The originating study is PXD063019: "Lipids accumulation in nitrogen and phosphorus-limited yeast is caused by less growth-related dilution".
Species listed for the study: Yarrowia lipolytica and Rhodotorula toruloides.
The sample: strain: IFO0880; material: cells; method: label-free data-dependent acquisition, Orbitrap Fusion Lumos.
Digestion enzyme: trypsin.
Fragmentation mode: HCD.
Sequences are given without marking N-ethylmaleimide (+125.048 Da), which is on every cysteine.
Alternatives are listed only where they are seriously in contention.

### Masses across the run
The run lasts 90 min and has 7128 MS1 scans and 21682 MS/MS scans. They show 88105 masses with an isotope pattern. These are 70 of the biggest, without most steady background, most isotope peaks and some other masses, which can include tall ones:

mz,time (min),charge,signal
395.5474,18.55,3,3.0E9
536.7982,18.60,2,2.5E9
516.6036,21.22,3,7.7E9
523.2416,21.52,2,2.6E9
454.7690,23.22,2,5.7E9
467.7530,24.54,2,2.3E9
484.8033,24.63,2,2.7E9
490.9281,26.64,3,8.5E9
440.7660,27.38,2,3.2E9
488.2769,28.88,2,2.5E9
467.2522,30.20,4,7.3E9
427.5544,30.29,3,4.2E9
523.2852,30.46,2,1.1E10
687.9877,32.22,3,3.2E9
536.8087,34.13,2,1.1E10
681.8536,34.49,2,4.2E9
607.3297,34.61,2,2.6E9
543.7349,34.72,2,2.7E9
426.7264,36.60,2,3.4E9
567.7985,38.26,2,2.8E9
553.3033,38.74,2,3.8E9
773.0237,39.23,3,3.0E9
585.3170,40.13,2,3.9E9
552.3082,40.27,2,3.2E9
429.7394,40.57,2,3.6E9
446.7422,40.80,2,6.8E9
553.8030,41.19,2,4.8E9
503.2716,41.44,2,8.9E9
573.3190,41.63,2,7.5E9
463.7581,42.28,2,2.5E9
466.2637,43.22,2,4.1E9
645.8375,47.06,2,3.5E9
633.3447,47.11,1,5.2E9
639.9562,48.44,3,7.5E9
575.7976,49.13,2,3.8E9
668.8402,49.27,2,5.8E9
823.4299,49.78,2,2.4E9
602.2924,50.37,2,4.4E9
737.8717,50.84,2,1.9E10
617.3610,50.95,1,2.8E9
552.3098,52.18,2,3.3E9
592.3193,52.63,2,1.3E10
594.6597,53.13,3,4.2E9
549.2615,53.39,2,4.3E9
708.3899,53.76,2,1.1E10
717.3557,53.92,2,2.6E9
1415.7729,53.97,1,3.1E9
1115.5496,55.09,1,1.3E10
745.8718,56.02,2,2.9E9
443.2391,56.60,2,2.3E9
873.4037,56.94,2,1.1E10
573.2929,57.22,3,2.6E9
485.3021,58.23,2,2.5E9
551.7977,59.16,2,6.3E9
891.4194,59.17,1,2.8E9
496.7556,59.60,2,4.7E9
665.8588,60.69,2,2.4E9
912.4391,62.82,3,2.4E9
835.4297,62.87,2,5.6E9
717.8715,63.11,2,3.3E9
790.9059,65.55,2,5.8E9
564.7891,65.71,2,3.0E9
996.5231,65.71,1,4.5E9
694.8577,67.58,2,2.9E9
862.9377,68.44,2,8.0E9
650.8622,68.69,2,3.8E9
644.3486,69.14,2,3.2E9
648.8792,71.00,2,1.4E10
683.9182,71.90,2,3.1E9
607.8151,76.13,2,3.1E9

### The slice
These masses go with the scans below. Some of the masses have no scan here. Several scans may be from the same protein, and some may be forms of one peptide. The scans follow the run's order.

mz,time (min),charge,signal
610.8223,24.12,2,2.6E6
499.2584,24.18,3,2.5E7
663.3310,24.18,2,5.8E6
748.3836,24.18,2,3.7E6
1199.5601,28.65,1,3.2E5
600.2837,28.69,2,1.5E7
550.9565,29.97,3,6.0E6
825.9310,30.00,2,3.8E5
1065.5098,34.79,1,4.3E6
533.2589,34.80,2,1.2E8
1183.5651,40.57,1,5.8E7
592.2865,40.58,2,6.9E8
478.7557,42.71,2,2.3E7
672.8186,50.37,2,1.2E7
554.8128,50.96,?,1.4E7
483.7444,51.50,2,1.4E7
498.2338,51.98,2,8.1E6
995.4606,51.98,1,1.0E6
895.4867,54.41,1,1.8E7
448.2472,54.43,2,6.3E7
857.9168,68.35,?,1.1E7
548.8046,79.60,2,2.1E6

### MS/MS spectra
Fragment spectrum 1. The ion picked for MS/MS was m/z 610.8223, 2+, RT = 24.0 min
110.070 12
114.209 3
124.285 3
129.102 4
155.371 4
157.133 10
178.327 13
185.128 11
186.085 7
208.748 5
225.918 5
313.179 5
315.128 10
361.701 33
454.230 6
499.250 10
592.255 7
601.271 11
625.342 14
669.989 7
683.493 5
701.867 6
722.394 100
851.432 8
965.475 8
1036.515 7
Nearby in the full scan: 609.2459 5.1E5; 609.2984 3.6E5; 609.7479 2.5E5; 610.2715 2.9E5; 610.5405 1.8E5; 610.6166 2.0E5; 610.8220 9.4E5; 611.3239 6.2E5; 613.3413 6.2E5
Best match: ALANEPPPQAGR
Confidence: 0.90
Protein: BY PROTMAP: gi|472588504|gb|EMS25976.1| CCR4-NOT transcriptional complex subunit CAF120 [Rhodosporidium toruloides NP11] gi|647396296|emb|CDR38336.1| RHTO0S03e08394g1_1 [Rhodosporidium toruloides] (FGENESH: predicted gene_1.521, A0A0K3C835)
Fragment ions:
y7	722.394
y7^2	361.701
y6	625.342
b2	185.128
a2	157.133
b5	499.250
internal ANE	315.128
y9	965.475
y8	851.432
internal AN	186.085
y10	1036.515
y6^2	313.179

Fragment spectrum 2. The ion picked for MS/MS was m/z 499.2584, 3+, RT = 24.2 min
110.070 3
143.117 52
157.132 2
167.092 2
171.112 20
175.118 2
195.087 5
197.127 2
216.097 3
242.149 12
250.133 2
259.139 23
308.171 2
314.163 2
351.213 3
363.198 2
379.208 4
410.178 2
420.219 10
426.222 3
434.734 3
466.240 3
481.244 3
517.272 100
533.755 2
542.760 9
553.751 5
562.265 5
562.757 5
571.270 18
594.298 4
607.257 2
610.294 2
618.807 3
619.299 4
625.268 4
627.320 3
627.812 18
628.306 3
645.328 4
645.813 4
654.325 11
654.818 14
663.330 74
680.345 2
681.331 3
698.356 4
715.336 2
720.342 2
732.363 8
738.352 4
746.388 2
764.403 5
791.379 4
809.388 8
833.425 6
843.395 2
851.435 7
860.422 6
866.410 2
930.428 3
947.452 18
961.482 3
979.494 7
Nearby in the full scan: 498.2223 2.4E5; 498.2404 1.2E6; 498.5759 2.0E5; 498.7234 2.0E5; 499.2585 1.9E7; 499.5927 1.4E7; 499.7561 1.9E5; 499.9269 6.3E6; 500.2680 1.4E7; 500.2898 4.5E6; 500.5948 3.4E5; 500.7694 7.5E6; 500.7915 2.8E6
Best match: GLALGHSQSQPGTSR
Confidence: 0.99
Protein: Uncharacterized protein (FGENESH: predicted gene_11.320, A0A0K3CLZ3)
Fragment ions:
y5	517.272
y13^2	663.330
a2	143.117
y5^2	259.139
b2	171.112
y12^2	627.812
y9	947.452
y11^2	571.270
y13-NH3^2	654.818
b3	242.149
y13-H2O^2	654.325
y4	420.219
y10^2	542.760
y7	732.363
b9	851.435
b10	979.494
y8	860.422
b9-H2O	833.425
internal GH	195.087
b8	764.403
y11-H2O^2	562.265
y11-NH3^2	562.757
internal ALGH	379.208
y6	645.328
y12-NH3^2	619.299
y6-NH3	628.306
y12-H2O^2	618.807
y9-NH3	930.428
b10-H2O^2	481.244
b10-H2O	961.482
imm(H)	110.070
y6-H2O	627.320
b9^2	426.222
internal SQ	216.097
y3	363.198
y10-H2O^2	533.755
y7-NH3	715.336
y1	175.118
internal GHSQ	410.178
internal LGH	308.171
y6-H2O^2	314.163
y8-NH3	843.395
b8-H2O	746.388
y5-H2O^2	250.133
internal GH-CO	167.092

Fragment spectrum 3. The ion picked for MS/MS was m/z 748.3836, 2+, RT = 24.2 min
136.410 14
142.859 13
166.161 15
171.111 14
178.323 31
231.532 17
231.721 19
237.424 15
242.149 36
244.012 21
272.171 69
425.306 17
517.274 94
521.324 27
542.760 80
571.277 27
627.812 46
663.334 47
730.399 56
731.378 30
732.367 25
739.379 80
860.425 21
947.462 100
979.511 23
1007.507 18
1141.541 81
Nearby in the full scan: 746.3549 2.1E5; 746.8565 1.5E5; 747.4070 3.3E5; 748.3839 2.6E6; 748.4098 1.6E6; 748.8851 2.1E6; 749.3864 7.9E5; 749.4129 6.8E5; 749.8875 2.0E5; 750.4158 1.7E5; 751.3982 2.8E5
The same neutral mass as scan 2, at another charge and at about the same time. The peaks in common include that scan's y5, y7, y8, y9, y10^2, y11^2, y12^2 and y13^2.
Best match: GLALGHSQSQPGTSR
Confidence: 0.99
Protein: Uncharacterized protein (FGENESH: predicted gene_11.320, A0A0K3CLZ3)
Fragment ions:
y9	947.462
y5	517.274
y11	1141.541
y10^2	542.760
prec-H2O^2	739.379
y13^2	663.334
y12^2	627.812
b3	242.149
y11^2	571.277
y7	732.367
b10	979.511
y8	860.425
b2	171.111

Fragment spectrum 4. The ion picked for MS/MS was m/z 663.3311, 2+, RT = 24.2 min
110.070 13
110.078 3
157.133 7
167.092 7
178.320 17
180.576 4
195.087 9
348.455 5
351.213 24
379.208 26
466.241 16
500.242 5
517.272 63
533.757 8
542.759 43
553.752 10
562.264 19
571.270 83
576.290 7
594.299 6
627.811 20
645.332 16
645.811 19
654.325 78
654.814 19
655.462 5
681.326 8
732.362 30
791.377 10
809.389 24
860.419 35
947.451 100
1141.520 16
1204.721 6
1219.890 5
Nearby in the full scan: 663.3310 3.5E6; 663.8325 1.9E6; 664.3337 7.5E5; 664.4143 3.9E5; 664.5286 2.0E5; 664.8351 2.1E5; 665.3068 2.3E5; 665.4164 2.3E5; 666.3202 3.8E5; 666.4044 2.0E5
Compared with scan 3, this peptide measures about 170.11 Da lighter. The two peak together, so the shorter may have broken off the longer in the ion source. Shared peaks include that scan's y5, y7, y8, y9, y10^2, y11^2 and y12^2. Moved by the same mass: that scan's b10 to 809.389 (b8 here).
Best match: ALGHSQSQPGTSR
Confidence: 0.99
Protein: Uncharacterized protein (FGENESH: predicted gene_11.320, A0A0K3CLZ3)
Fragment ions:
y9	947.451
y11^2	571.270
prec-H2O^2	654.325
y5	517.272
y10^2	542.759
y8	860.419
y7	732.362
b4	379.208
b8	809.389
a4	351.213
y12^2	627.811
prec-NH3^2	654.814
y11-H2O^2	562.264
y6	645.332
b5	466.241
imm(H)	110.070
b8-H2O	791.377
internal GH	195.087
y10-H2O^2	533.757
b7	681.326
a2	157.133
b6-H2O	576.290
internal GH-CO	167.092
b6	594.299
y5-NH3	500.242

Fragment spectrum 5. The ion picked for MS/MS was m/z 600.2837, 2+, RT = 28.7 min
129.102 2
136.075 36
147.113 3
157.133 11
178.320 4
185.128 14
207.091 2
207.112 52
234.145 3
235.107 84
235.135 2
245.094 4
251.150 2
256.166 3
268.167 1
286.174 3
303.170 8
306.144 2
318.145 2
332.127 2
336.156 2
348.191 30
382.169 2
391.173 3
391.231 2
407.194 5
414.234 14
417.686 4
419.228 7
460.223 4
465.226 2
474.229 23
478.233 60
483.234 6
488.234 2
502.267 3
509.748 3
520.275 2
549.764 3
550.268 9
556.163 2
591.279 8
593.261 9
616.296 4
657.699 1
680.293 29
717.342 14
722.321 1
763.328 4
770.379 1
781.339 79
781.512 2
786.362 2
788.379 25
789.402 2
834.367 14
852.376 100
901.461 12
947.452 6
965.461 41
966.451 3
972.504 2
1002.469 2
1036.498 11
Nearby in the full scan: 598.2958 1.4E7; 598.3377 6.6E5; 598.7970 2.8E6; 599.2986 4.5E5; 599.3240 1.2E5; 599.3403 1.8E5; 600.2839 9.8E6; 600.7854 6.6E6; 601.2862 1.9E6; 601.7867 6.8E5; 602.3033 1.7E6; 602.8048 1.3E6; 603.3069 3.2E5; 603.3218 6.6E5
Best match: YAIATSDPM(+15.99)SK
Confidence: 0.99
Protein: RHTO0S06e07712g1_1 (RHTO0S_06e07712g, A0A061AXG4)
Fragment ions:
y8	852.376
b2	235.107
y7	781.339
y4	478.233
a2	207.112
y9	965.461
imm(Y)	136.075
b3	348.191
y6	680.293
y8-CH4SO	788.379
y9-H2O^2	474.229
y7-CH4SO	717.342
internal AI	185.128
y8-H2O	834.367
y4-CH4SO	414.234
y9-CH4SO	901.461
y10	1036.498
internal AI-CO	157.133
y5	593.261
prec-H2O^2	591.279
b4	419.228
y9-H2O	947.452
y9^2	483.234
y8-H2O^2	417.686
y6-CH4SO	616.296
y4-H2O	460.223
internal PM(+15.99)	245.094
y7-H2O	763.328
y7^2	391.173
y2	234.145
internal AIA	256.166
internal IAT	286.174
y1	147.113
y10-H2O^2	509.748
b5-H2O	502.267
b5	520.275
y7-H2O^2	382.169
internal PM(+15.99)S	332.127
a4	391.231
y1-H2O	129.102
y10-CH4SO	972.504
internal IAT-H2O	268.167

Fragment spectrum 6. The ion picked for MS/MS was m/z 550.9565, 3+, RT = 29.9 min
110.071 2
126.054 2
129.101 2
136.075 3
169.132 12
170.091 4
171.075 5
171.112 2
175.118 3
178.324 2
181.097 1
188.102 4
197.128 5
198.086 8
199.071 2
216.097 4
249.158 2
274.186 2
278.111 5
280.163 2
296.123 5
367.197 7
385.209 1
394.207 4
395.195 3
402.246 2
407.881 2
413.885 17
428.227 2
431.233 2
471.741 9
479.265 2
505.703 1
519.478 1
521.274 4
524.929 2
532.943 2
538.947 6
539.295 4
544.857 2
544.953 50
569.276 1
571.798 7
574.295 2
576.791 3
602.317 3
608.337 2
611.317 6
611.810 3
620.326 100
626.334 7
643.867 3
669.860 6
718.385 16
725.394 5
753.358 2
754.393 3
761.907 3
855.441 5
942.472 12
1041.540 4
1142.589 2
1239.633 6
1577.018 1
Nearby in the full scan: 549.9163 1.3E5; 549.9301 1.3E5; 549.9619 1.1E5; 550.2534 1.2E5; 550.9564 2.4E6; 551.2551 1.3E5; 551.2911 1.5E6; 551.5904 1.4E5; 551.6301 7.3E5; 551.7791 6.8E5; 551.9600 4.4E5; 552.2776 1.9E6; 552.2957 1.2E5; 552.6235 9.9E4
Best match: QSPVPTVSTQSHQVR
Confidence: 0.99
Protein: BY PROTMAP: gi|472588504|gb|EMS25976.1| CCR4-NOT transcriptional complex subunit CAF120 [Rhodosporidium toruloides NP11] gi|647396296|emb|CDR38336.1| RHTO0S03e08394g1_1 [Rhodosporidium toruloides] (FGENESH: predicted gene_1.521, A0A0K3C835)
Fragment ions:
y11^2	620.326
prec-H2O^3	544.953
y13^2	718.385
y8	942.472
internal PV-CO	169.132
y8^2	471.741
b2-H2O	198.086
y10^2	571.798
y5	626.334
y12^2	669.860
y11	1239.633
y11-H2O^2	611.317
b3-NH3	296.123
y7	855.441
internal PV	197.128
y4	539.295
b2	216.097
y9^2	521.274
y9	1041.540
a2	188.102
b4-H2O	394.207
b4-NH3	395.195
y1	175.118
y14^2	761.907
y6	754.393
y11-NH3^2	611.810
y10	1142.589
imm(H)	110.071
b2-NH3	199.071
y7^2	428.227
y2	274.186
y3	402.246
internal PTVS	385.209

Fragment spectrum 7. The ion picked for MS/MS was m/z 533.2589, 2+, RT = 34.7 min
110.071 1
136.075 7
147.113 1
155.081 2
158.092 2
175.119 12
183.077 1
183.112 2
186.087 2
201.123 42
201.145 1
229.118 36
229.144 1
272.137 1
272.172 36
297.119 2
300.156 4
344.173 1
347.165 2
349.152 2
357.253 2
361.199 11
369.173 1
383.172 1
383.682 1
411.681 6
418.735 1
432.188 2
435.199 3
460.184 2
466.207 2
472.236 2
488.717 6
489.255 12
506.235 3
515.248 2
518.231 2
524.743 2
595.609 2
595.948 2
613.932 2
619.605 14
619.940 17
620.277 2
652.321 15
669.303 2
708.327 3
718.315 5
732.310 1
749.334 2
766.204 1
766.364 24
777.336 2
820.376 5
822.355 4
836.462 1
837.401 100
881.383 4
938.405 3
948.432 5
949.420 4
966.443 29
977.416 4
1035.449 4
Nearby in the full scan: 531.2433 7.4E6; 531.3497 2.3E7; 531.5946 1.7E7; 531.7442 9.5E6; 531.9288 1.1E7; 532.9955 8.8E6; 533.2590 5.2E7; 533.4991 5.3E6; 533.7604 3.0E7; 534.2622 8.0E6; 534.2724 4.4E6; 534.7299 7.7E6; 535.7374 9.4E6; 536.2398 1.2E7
Best match: VEANYQWR
Confidence: 0.99
Protein: RHTO0S06e07712g1_1 (RHTO0S_06e07712g, A0A061AXG4)
Fragment ions:
y6	837.401
a2	201.123
b2	229.118
y7	966.443
y5	766.364
y4	652.321
y1	175.119
y3	489.255
y2	361.199
imm(Y)	136.075
y6-NH3	820.376
y7-H2O	948.432
b3	300.156
y7-NH3	949.420
y5-NH3	749.334
y1-NH3	158.092
y3-NH3	472.236
prec-NH3^2	524.743
internal ANY	349.152
internal AN	186.087
y5^2	383.682
y2-NH3	344.173

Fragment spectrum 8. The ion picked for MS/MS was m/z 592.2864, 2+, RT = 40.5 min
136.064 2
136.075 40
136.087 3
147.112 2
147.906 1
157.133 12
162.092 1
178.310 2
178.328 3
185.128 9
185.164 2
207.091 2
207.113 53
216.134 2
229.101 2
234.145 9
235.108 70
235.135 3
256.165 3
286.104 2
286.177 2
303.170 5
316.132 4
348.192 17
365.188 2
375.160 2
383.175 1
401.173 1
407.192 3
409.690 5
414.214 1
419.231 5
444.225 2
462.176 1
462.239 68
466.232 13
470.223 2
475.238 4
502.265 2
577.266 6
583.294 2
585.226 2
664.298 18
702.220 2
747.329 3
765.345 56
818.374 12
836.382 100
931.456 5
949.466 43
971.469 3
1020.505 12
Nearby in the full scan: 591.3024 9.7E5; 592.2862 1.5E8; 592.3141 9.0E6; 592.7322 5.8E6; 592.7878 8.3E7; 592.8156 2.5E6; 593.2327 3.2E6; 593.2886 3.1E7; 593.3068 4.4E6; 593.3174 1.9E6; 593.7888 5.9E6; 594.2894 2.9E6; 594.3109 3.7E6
Compared with scan 5, the neutral mass is about 15.99 Da lighter. Shared peaks include scan 5's b2, b3, b4, y1 and y2. Shifted by that mass, divided by the ion's charge: that scan's y4 to 462.239, y5 to 577.266, y6 to 664.298, y7 to 765.345, y7^2 to 383.175.
Best match: YAIATSDPMSK
Confidence: 0.99
Protein: RHTO0S06e07712g1_1 (RHTO0S_06e07712g, A0A061AXG4)
Fragment ions:
y8	836.382
b2	235.108
y4	462.239
y7	765.345
a2	207.113
y9	949.466
imm(Y)	136.075
y6	664.298
b3	348.192
y9-H2O^2	466.232
y10	1020.505
internal AI-CO	157.133
y8-H2O	818.374
y2	234.145
internal AI	185.128
y5	577.266
y8-H2O^2	409.690
y9-H2O	931.456
b4	419.231
y9^2	475.238
internal PMS	316.132
internal AIA	256.165
y7-H2O	747.329
y3	365.188
y4-H2O	444.225
internal IAT	286.177
internal PM	229.101
b5-H2O	502.265
y2-H2O	216.134
y1	147.112
y7^2	383.175

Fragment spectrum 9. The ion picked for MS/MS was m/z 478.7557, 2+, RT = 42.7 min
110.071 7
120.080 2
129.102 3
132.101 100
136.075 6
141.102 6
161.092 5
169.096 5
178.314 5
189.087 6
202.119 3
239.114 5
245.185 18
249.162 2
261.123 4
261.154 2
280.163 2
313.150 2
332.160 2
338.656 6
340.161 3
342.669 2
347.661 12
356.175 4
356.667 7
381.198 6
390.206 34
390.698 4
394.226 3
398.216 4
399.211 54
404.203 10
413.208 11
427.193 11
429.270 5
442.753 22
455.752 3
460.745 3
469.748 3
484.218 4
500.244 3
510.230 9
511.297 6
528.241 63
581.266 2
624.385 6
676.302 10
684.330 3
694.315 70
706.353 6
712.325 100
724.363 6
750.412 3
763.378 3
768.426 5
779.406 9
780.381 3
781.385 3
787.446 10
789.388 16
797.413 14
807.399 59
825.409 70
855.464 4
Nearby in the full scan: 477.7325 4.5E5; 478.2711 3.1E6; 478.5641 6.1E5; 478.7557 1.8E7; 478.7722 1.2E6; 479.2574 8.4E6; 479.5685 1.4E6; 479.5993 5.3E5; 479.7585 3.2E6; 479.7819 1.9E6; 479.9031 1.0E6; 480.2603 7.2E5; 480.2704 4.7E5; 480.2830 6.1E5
Best match: none found

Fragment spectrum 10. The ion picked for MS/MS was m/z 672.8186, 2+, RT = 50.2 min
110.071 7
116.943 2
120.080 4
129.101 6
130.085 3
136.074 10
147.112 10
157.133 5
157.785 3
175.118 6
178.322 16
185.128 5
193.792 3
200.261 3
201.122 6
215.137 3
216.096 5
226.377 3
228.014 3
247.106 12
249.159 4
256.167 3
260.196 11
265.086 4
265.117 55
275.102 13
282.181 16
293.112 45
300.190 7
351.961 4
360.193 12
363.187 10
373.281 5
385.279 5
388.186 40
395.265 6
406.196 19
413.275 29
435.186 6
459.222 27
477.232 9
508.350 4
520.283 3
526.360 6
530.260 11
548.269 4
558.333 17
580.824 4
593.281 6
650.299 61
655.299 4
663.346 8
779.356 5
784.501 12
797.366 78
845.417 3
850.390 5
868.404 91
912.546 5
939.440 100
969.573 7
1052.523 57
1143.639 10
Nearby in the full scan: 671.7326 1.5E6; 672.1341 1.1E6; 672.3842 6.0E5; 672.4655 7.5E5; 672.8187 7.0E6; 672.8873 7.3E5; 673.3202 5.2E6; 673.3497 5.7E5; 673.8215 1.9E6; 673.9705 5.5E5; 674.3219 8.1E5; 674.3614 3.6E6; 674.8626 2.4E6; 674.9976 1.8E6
Best match: EYLAAFGTESEK
Confidence: 0.99
Protein: Uncharacterized protein (FGENESH: predicted gene_6.268, A0A0K3CG40)
Fragment ions:
y9	939.440
y8	868.404
y7	797.366
y6	650.299
y10	1052.523
a2	265.117
b2	293.112
b3-H2O	388.186
b4-H2O	459.222
b3	406.196
b2-H2O	275.102
b5-H2O	530.260
imm(Y)	136.074
y3	363.187
y1	147.112
b4	477.232
y1-H2O	129.101
y5	593.281
internal FGTE	435.186
y7-H2O	779.356
internal LA	185.128
internal LA-CO	157.133
y8-H2O	850.390
b5	548.269
imm(F)	120.080
internal LAA	256.167
y1-NH3	130.085

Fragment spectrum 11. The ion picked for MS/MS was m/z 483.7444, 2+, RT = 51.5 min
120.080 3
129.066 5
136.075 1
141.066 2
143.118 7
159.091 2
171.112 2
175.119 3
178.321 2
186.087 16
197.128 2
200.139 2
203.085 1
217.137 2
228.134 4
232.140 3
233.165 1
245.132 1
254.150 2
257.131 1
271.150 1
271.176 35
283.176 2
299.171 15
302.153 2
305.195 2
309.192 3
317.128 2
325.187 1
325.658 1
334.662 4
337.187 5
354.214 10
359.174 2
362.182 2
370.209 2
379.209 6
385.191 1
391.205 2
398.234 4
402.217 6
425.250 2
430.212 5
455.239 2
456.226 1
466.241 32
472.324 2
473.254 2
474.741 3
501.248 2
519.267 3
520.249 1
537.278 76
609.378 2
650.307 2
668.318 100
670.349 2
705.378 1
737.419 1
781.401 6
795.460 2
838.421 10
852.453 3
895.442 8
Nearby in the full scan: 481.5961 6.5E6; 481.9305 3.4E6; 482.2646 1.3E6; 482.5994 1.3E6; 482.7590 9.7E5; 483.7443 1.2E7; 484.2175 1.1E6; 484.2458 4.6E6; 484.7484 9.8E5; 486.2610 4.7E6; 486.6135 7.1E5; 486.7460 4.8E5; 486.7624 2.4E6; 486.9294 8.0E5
Best match: AGGLMASFGR
Confidence: 0.99
Protein: Uncharacterized protein (FGENESH: predicted gene_11.320, A0A0K3CLZ3)
Fragment ions:
y6	668.318
y5	537.278
a4	271.176
y4	466.241
b3	186.087
b4	299.171
y8	838.421
y9	895.442
internal GL-CO	143.118
y3	379.209
a5	402.217
y7	781.401
b2	129.066
b5	430.212
y6^2	334.662
internal GGL	228.134
y2	232.140
y1	175.119
prec-H2O^2	474.741
imm(F)	120.080
y5-H2O	519.267
internal GGLM	359.174
y7^2	391.205
internal GL	171.112
internal LM-CO	217.137
y6-H2O	650.307
a6	473.254
internal GLM	302.153
y3-NH3	362.182
b6	501.248
internal MA	203.085
internal LM	245.132
y5-NH3	520.249
y6-H2O^2	325.658

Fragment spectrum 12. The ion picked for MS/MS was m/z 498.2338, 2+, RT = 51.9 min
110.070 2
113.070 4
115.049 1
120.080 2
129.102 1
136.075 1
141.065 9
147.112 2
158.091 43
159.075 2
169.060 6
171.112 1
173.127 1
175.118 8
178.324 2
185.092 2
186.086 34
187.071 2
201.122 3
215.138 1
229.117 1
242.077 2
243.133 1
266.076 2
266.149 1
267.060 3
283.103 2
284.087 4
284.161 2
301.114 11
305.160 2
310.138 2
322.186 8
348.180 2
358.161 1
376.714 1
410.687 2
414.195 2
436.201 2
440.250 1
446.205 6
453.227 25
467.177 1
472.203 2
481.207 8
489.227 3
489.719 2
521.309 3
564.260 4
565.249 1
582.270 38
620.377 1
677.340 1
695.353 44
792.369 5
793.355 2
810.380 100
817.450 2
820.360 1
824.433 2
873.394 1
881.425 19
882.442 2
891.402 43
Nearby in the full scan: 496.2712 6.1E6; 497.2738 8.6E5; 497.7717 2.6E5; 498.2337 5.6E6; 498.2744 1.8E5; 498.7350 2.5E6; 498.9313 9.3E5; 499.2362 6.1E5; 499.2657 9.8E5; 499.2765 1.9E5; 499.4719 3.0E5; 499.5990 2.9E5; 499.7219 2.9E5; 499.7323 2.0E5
Best match: NADLEMFR
Confidence: 0.99
Protein: BY PROTMAP: gi|472582757|gb|EMS20428.1| copper-fist transcription factor [Rhodosporidium toruloides NP11] gi|647402012|emb|CDR48319.1| RHTO0S17e01112g1_1 [Rhodosporidium toruloides] (FGENESH: predicted gene_13.103, A0A0K3CNZ5)
Fragment ions:
y6	810.380
y5	695.353
a2	158.091
y4	582.270
b2	186.086
y3	453.227
b3	301.114
y2	322.186
y1	175.118
b2-NH3	169.060
y6-H2O	792.369
y4-H2O	564.260
b3-NH3	284.087
prec-H2O^2	489.227
internal DL-CO	201.122
internal AD	187.071
internal AD-CO	159.075
prec-NH3^2	489.719
y5^2	348.180
b4	414.195
y2-NH3	305.160
b3-H2O	283.103
y3-NH3	436.201
imm(F)	120.080
y6-NH3	793.355
internal DL	229.117
internal DLE	358.161
internal LE	243.133
internal LE-CO	215.138
y5-H2O	677.340

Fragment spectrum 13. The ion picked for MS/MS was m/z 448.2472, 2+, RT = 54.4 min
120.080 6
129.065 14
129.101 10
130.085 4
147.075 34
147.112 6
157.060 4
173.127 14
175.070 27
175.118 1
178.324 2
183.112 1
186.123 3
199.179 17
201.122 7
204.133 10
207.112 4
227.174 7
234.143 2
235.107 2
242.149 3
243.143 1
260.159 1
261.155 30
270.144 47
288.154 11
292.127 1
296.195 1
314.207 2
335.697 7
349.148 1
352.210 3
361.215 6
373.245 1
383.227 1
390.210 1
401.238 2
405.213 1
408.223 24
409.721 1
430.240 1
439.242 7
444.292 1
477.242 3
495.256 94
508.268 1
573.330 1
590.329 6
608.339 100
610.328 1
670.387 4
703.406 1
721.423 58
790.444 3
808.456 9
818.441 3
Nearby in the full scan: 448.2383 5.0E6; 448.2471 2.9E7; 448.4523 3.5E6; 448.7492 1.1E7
Best match: SSLLSFGGK
Confidence: 0.99
Protein: BY PROTMAP: gi|472588504|gb|EMS25976.1| CCR4-NOT transcriptional complex subunit CAF120 [Rhodosporidium toruloides NP11] gi|647396296|emb|CDR38336.1| RHTO0S03e08394g1_1 [Rhodosporidium toruloides] (FGENESH: predicted gene_1.521, A0A0K3C835)
Fragment ions:
y6	608.339
y5	495.256
y7	721.423
b3-H2O	270.144
a2	147.075
y3	261.155
b2	175.070
y4	408.223
internal LL-CO	199.179
internal SL-CO	173.127
b3	288.154
y2	204.133
y1-H2O	129.101
y8	808.456
internal LL	227.174
internal SL	201.122
prec-H2O^2	439.242
y7^2	361.215
imm(F)	120.080
y1	147.112
y6-H2O	590.329
internal SF-CO	207.112
b2-H2O	157.060
y1-NH3	130.085
y7-H2O^2	352.210
y2-H2O	186.123
y8-H2O	790.444
y5-H2O	477.242
internal SLL	314.207
internal SF	235.107
b4	401.238
internal SLL-H2O	296.195
a4	373.245
internal SFG	292.127
internal SFGG	349.148
internal SL-H2O	183.112
y3-H2O	243.143
y7-H2O	703.406
a3	260.159
y4-H2O	390.210
b4-H2O	383.227
internal LSFG	405.213

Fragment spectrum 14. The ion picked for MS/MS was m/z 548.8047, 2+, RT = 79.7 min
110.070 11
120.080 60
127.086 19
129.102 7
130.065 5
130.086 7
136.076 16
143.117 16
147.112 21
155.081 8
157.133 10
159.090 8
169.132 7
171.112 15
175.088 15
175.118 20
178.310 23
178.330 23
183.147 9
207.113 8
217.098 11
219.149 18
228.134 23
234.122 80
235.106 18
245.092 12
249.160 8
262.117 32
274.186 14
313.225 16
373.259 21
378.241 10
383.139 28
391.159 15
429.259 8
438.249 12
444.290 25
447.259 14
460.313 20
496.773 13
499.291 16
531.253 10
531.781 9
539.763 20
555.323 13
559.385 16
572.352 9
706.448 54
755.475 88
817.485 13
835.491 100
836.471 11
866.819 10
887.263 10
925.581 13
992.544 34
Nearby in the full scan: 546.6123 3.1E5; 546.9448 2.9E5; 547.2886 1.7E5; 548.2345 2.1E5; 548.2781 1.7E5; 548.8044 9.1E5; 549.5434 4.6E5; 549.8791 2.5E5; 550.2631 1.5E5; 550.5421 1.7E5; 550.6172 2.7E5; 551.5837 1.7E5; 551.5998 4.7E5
Best match: NFEFVSLIK
Confidence: 0.99
Protein: Nucleic acid-binding protein (FGENESH: predicted gene_8.117, A0A0K3CML8)
Fragment ions:
y7	835.491
a2	234.122
imm(F)	120.080
y6	706.448
b2	262.117
y1	147.112
y4	460.313
y5	559.385
b3	391.159
internal FVSL	447.259
y7-H2O	817.485
b2-NH3	245.092
y1-H2O	129.102
y1-NH3	130.086

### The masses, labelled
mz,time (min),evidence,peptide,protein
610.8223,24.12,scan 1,ALANEPPPQAGR,BY PROTMAP: gi|472588504|gb|EMS25976.1| CCR4-NOT transcriptional complex subunit CAF120 [Rhodosporidium toruloides NP11] gi|647396296|emb|CDR38336.1| RHTO0S03e08394g1_1 [Rhodosporidium toruloides] (A0A0K3C835)
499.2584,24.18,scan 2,GLALGHSQSQPGTSR,Uncharacterized protein (A0A0K3CLZ3)
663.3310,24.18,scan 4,ALGHSQSQPGTSR,Uncharacterized protein (A0A0K3CLZ3)
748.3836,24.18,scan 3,GLALGHSQSQPGTSR,Uncharacterized protein (A0A0K3CLZ3)
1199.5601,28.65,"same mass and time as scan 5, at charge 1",YAIATSDPM(+15.99)SK,RHTO0S06e07712g1_1 (A0A061AXG4)
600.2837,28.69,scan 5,YAIATSDPM(+15.99)SK,RHTO0S06e07712g1_1 (A0A061AXG4)
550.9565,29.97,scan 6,QSPVPTVSTQSHQVR,BY PROTMAP: gi|472588504|gb|EMS25976.1| CCR4-NOT transcriptional complex subunit CAF120 [Rhodosporidium toruloides NP11] gi|647396296|emb|CDR38336.1| RHTO0S03e08394g1_1 [Rhodosporidium toruloides] (A0A0K3C835)
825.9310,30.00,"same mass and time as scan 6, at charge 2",QSPVPTVSTQSHQVR,BY PROTMAP: gi|472588504|gb|EMS25976.1| CCR4-NOT transcriptional complex subunit CAF120 [Rhodosporidium toruloides NP11] gi|647396296|emb|CDR38336.1| RHTO0S03e08394g1_1 [Rhodosporidium toruloides] (A0A0K3C835)
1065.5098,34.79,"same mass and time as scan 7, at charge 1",VEANYQWR,RHTO0S06e07712g1_1 (A0A061AXG4)
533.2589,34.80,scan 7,VEANYQWR,RHTO0S06e07712g1_1 (A0A061AXG4)
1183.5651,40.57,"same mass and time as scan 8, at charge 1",YAIATSDPMSK,RHTO0S06e07712g1_1 (A0A061AXG4)
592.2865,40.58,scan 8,YAIATSDPMSK,RHTO0S06e07712g1_1 (A0A061AXG4)
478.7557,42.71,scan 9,no label,-
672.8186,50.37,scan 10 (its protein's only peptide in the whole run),EYLAAFGTESEK,Uncharacterized protein (A0A0K3CG40) (rests on one peptide)
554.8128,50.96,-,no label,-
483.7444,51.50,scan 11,AGGLMASFGR,Uncharacterized protein (A0A0K3CLZ3)
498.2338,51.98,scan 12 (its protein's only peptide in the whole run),NADLEMFR,BY PROTMAP: gi|472582757|gb|EMS20428.1| copper-fist transcription factor [Rhodosporidium toruloides NP11] gi|647402012|emb|CDR48319.1| RHTO0S17e01112g1_1 [Rhodosporidium toruloides] (A0A0K3CNZ5) (rests on one peptide)
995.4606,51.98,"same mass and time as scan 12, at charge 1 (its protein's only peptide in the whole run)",NADLEMFR,BY PROTMAP: gi|472582757|gb|EMS20428.1| copper-fist transcription factor [Rhodosporidium toruloides NP11] gi|647402012|emb|CDR48319.1| RHTO0S17e01112g1_1 [Rhodosporidium toruloides] (A0A0K3CNZ5) (rests on one peptide)
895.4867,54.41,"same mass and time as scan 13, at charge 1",SSLLSFGGK,BY PROTMAP: gi|472588504|gb|EMS25976.1| CCR4-NOT transcriptional complex subunit CAF120 [Rhodosporidium toruloides NP11] gi|647396296|emb|CDR38336.1| RHTO0S03e08394g1_1 [Rhodosporidium toruloides] (A0A0K3C835)
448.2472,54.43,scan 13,SSLLSFGGK,BY PROTMAP: gi|472588504|gb|EMS25976.1| CCR4-NOT transcriptional complex subunit CAF120 [Rhodosporidium toruloides NP11] gi|647396296|emb|CDR38336.1| RHTO0S03e08394g1_1 [Rhodosporidium toruloides] (A0A0K3C835)
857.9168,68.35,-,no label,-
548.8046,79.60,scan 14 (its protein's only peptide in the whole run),NFEFVSLIK,Nucleic acid-binding protein (A0A0K3CML8) (rests on one peptide)

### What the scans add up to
- Scans 1, 6 and 13: 3 peptides of BY PROTMAP: gi|472588504|gb|EMS25976.1| CCR4-NOT transcriptional complex subunit CAF120 [Rhodosporidium toruloides NP11] gi|647396296|emb|CDR38336.1| RHTO0S03e08394g1_1 [Rhodosporidium toruloides] (FGENESH: predicted gene_1.521, A0A0K3C835). These scans cover residues 103-117, 383-391 and 576-587 of its 1606 residues.
- Scans 2, 3, 4 and 11: 3 peptides of Uncharacterized protein (FGENESH: predicted gene_11.320, A0A0K3CLZ3). These scans cover residues 204-213 and 217-231 of its 995 residues.
- Scans 5, 7 and 8: 2 peptides of RHTO0S06e07712g1_1 (RHTO0S_06e07712g, A0A061AXG4). These scans cover residues 51-61 and 100-107 of its 143 residues.